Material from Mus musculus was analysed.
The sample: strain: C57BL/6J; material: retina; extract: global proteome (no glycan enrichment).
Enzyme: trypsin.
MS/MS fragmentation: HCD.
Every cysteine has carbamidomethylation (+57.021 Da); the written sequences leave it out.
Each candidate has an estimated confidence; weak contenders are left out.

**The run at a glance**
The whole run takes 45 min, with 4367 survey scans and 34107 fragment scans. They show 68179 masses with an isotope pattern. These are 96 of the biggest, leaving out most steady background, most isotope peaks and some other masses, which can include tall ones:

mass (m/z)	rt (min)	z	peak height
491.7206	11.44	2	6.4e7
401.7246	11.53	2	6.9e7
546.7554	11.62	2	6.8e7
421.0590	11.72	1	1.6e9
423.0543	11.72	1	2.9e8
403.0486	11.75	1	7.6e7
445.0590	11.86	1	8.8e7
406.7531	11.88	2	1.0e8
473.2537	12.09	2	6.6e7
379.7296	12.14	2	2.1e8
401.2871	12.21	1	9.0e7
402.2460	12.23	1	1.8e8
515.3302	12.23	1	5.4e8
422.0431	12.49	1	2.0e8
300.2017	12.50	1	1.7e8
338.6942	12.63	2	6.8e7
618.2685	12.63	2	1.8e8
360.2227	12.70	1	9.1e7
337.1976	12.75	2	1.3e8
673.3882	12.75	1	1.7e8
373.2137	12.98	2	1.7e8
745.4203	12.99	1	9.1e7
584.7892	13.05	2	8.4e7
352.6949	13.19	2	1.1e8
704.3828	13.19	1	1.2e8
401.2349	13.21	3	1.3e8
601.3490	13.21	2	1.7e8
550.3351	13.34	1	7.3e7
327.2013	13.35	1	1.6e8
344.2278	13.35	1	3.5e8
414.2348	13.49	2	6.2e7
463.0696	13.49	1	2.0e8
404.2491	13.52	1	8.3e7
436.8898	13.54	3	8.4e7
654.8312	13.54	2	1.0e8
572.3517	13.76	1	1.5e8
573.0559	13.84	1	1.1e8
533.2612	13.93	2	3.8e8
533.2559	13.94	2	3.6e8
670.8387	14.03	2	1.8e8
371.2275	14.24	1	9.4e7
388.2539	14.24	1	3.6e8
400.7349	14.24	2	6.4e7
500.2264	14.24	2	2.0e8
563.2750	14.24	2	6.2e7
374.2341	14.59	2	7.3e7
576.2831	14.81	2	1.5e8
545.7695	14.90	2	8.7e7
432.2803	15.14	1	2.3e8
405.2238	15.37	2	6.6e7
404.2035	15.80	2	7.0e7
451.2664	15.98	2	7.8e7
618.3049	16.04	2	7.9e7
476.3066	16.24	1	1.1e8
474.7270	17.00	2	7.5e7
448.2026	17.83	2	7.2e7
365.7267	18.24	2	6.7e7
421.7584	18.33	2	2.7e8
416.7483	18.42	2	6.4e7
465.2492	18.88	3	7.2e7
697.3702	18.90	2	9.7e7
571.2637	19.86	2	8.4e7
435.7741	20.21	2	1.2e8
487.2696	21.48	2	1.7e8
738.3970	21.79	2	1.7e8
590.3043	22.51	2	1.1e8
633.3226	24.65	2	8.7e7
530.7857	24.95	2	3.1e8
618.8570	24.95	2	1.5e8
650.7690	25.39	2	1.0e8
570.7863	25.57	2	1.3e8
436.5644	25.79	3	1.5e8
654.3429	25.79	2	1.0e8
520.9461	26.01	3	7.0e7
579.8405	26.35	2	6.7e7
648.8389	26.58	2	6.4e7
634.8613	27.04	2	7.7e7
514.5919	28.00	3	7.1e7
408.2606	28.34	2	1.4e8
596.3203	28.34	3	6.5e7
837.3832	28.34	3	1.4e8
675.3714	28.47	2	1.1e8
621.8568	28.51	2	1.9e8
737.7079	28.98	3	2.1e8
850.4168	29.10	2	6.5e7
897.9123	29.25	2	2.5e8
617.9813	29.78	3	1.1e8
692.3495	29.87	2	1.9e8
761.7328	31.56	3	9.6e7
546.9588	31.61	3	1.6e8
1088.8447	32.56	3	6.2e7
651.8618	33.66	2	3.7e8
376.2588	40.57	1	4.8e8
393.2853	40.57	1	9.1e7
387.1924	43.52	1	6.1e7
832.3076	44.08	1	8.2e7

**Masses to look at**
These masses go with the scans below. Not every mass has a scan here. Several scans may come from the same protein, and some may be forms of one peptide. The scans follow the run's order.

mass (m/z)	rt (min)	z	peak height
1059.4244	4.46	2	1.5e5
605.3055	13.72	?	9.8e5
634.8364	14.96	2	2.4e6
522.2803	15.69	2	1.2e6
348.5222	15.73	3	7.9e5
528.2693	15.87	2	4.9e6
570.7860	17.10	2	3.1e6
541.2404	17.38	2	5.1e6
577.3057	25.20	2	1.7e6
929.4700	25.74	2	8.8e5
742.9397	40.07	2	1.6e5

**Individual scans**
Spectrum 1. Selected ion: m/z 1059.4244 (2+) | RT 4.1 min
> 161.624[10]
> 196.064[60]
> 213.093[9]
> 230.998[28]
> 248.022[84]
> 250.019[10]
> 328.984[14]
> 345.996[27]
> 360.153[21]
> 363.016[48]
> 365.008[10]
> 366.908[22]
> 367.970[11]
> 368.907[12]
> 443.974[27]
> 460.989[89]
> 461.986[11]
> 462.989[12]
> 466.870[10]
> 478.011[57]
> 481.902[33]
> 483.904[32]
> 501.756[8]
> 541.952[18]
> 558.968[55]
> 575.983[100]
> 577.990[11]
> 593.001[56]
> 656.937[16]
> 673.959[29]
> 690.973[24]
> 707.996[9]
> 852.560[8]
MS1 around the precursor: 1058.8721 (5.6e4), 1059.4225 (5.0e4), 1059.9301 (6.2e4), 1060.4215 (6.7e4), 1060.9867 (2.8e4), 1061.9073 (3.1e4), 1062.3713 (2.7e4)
Fragment ions: no ion series assigned
Suggested sequence: no peptide assigned

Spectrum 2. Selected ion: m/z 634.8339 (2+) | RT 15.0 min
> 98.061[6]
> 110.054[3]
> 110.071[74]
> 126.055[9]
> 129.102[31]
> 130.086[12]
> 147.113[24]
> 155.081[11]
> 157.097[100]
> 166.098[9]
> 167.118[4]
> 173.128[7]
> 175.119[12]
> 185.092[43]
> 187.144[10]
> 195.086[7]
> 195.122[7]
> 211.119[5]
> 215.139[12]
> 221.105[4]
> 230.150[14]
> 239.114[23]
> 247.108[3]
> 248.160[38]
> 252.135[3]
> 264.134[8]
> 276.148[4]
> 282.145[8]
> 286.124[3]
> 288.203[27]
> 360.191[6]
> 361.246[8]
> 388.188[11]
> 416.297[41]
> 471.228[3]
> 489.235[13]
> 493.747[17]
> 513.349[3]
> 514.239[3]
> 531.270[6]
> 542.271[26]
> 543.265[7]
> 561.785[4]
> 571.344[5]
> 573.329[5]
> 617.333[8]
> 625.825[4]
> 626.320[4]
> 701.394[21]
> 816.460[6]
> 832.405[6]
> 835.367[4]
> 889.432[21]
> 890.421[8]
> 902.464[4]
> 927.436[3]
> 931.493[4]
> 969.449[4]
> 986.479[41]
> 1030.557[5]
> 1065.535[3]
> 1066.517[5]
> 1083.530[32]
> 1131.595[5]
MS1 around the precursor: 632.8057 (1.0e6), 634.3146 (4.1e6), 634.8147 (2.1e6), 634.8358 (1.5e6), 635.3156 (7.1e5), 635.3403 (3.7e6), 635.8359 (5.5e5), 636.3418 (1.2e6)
Fragment ions: imm(H) (110.071), y1-18 (129.102), y1-17 (130.086), y1 (147.113), a2 (211.119), b2-18 (221.105), b2 (239.114), y3 (416.297), b10^2 (561.785), precursor-18^2 (625.825), precursor-17^2 (626.320), y7 (816.460), b8-18 (835.367), y8 (931.493), y9 (1030.557), y10 (1131.595)
Suggested sequence: HTVDDGLDIRK (99%)
Probably co-isolated: SPPPGMGLNQNR (2+, m/z 634.31): y1 (175.119), b2 (185.092), b3 (282.145), y7 (832.405), y8 (889.432), y9 (986.479)

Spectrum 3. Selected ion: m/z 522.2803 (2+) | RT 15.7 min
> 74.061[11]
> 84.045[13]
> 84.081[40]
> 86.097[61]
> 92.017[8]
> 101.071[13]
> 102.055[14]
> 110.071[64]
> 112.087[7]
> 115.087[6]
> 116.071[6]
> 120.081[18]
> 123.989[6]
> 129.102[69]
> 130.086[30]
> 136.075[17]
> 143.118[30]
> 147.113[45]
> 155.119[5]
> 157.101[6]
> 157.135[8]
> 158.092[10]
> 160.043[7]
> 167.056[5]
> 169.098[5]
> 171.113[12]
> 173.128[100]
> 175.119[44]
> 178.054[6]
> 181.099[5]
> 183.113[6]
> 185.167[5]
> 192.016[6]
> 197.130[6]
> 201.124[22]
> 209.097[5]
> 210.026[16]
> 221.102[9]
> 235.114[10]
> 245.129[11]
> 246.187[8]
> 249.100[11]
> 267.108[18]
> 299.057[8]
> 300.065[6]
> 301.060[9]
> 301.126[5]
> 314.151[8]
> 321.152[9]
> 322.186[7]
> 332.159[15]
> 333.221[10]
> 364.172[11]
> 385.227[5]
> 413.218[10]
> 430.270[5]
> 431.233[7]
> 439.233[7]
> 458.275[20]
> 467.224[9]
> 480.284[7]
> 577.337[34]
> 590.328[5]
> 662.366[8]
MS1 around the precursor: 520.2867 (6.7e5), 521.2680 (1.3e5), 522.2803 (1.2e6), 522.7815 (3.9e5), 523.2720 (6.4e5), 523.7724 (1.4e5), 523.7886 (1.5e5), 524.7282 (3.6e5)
Fragment ions: a1 (74.061), imm(E-18) (84.045), imm(K-17) (84.081), imm(E) (102.055), imm(H) (110.071), imm(F) (120.081), y1-18 (129.102), y1-17 (130.086), y1 (147.113), a2 (173.128), b2-18 (183.113), b2 (201.124), internal-PFS-18 (314.151), internal-PFS (332.159), y7-18^2 (413.218), internal-PFSV (431.233), a4 (439.233), b4 (467.224), y4 (480.284), y5 (577.337)
Suggested sequence: TVEHPFSVK (98%)

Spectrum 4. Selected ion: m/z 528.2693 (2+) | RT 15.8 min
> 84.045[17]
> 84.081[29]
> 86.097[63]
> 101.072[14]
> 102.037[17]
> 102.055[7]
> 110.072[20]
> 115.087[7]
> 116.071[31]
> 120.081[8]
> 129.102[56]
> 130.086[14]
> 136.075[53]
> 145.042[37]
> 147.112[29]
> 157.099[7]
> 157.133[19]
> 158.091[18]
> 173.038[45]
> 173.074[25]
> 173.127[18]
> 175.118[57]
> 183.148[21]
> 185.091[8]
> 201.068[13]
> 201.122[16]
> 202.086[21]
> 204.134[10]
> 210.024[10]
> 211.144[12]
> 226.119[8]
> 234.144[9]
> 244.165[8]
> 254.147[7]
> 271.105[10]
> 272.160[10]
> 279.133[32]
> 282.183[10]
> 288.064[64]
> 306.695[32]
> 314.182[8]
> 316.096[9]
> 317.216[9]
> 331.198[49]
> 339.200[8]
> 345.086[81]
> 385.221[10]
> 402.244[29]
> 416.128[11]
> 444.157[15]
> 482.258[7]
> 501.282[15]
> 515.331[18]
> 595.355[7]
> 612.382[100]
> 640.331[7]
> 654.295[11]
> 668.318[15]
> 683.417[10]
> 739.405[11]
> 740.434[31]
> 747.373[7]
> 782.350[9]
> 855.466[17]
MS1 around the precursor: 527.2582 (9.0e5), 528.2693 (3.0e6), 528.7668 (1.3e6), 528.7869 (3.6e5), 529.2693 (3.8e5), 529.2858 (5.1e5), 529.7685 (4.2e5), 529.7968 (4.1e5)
Fragment ions: no ion series assigned
Suggested sequence: unassigned

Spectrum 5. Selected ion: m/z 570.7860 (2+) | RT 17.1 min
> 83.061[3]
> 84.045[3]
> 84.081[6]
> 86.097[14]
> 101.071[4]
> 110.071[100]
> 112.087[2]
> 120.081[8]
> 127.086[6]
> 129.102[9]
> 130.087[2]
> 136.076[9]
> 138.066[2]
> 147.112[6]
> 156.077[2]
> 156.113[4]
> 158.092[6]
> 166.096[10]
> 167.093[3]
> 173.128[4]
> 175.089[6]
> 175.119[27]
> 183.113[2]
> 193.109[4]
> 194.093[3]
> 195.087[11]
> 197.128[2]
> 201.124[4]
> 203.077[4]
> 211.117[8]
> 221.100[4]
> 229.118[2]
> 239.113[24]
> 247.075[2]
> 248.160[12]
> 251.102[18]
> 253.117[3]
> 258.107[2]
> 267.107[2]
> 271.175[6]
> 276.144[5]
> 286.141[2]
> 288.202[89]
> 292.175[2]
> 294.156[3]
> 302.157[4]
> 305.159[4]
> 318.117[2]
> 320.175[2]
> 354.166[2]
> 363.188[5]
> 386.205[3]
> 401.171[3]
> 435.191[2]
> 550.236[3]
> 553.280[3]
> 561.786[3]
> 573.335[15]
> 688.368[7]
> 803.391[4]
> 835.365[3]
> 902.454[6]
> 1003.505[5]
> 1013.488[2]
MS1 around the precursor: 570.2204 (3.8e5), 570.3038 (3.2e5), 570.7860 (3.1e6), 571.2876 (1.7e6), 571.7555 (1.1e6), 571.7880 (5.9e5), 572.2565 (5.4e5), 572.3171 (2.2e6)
Against scan 2, this peptide measures about 128.10 Da lighter. Shared peaks include scan 2's b2. Moved by the same mass: that scan's y3 to 288.202 (y2 here), y7 to 688.368 (y6 here), y8 to 803.391 (y7 here), y9 to 902.454 (y8 here), y10 to 1003.505 (y9 here).
Fragment ions: imm(L/I) (86.097), imm(H) (110.071), imm(R-17) (112.087), y1-17 (158.092), internal-TV-28 (173.128), y1 (175.119), internal-TV-18 (183.113), internal-TV (201.124), a2 (211.117), b2-18 (221.100), internal-LD (229.118), b2 (239.113), y2-17 (271.175), internal-DGL (286.141), y2 (288.202), b3-18 (320.175), y3-17 (386.205), precursor-18^2 (561.786), y5 (573.335), y6 (688.368), y7 (803.391), b8-18 (835.365), y8 (902.454), y9 (1003.505)
Suggested sequence: HTVDDGLDIR (99%)

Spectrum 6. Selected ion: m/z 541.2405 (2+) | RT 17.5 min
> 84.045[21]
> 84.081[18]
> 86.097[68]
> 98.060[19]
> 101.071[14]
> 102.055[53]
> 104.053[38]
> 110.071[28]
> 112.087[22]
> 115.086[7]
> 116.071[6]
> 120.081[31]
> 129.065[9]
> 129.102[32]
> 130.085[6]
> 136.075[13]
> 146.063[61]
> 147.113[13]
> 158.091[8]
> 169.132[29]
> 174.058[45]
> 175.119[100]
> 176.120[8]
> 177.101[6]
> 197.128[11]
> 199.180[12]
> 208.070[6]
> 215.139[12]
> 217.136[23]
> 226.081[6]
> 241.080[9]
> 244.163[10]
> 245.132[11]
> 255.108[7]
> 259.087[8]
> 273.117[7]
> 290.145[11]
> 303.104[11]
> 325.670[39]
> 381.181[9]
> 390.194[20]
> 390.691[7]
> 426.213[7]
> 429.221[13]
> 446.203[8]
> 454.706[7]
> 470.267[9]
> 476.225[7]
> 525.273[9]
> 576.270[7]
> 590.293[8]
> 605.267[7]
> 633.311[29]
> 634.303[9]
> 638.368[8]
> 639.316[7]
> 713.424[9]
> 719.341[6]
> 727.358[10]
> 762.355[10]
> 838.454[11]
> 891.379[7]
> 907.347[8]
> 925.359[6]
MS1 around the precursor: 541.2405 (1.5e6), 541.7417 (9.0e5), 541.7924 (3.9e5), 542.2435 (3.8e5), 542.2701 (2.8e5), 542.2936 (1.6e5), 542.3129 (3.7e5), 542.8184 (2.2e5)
Fragment ions: imm(E-18) (84.045), imm(E) (102.055), imm(M) (104.053), imm(R-17) (112.087), imm(F) (120.081), a1 (146.063), y1-17 (158.091), b1 (174.058), y1 (175.119), y1+i (176.120), y2-17 (273.117), y2 (290.145), b2 (303.104), y5^2 (325.670), y6-18^2 (381.181), y6^2 (390.194), y3-17 (429.221), y7-17^2 (446.203), y7^2 (454.706), internal-GFRD (476.225), y5-17 (633.311), y6-17 (762.355), y7-17 (891.379), b7 (907.347)
Suggested sequence: [+42.0106]-MEEGFRDR (99%)

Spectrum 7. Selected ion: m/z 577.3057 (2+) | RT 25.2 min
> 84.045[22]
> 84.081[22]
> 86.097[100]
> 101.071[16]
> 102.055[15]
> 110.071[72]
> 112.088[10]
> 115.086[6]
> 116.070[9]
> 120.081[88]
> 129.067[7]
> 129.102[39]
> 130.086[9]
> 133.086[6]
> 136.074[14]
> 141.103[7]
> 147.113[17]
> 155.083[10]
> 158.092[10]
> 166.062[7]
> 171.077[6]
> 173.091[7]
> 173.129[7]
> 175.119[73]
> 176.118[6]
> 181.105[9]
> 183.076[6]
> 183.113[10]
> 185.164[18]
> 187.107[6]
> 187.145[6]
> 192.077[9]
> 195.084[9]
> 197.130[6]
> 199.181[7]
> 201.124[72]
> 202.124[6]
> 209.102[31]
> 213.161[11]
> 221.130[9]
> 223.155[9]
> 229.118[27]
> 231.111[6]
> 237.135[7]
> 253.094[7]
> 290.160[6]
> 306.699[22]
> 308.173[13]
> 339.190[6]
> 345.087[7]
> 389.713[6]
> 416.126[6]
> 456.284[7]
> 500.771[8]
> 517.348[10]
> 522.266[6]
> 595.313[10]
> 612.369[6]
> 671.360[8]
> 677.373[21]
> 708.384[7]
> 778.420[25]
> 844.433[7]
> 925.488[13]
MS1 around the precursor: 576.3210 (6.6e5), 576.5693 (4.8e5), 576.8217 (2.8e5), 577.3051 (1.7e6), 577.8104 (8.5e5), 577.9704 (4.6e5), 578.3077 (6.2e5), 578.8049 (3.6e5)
Fragment ions: imm(K-17) (84.081), imm(L/I) (86.097), imm(F) (120.081), y1-17 (158.092), y1 (175.119), a2 (201.124), b2 (229.118), y5^2 (339.190), y6^2 (389.713), y4 (517.348), y5 (677.373), y6 (778.420), y7 (925.488)
Suggested sequence: DLFTCTIKR (99%)

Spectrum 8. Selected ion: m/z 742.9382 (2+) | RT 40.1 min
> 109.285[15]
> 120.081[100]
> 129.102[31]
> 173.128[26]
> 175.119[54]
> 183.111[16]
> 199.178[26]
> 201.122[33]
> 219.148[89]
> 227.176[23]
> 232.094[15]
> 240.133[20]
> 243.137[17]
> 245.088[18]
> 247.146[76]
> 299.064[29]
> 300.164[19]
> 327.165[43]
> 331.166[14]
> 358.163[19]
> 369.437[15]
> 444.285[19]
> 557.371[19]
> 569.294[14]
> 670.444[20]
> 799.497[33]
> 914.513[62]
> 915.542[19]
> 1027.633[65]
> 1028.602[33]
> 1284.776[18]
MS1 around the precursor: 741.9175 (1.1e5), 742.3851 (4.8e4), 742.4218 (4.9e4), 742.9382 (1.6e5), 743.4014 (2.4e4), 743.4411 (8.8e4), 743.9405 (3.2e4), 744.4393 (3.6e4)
Fragment ions: a2 (173.128), y1 (175.119), b2-18 (183.111), internal-IL-28 (199.178), b2 (201.122), internal-IL (227.176), b3-18 (240.133), b4-18 (327.165), y4 (444.285), y5 (557.371), y6 (670.444), y7 (799.497), y8 (914.513), y9 (1027.633), y12 (1284.776)
Suggested sequence: ISGSILN[+0.9840]ELIGLVR (99%)

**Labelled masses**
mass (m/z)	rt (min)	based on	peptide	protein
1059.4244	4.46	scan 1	unassigned	-
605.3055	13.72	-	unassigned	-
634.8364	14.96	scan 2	HTVDDGLDIRK	Cand1
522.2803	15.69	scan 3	TVEHPFSVK	A2m
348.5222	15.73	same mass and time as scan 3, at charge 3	TVEHPFSVK	A2m
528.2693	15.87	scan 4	unassigned	-
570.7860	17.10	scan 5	HTVDDGLDIR	Cand1
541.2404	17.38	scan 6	[+42.0106]-MEEGFRDR	Sv2a
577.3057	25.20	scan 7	DLFTCTIKR	Cand1
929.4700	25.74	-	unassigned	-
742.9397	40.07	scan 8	ISGSILN[+0.9840]ELIGLVR	Cand1

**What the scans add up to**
- Scans 2, 5, 7 and 8: 4 peptides of Cullin-associated NEDD8-dissociated protein 1 (Cand1, Q6ZQ38). These scans cover residues 567-575, 730-743 and 1073-1083 of its 1230 residues.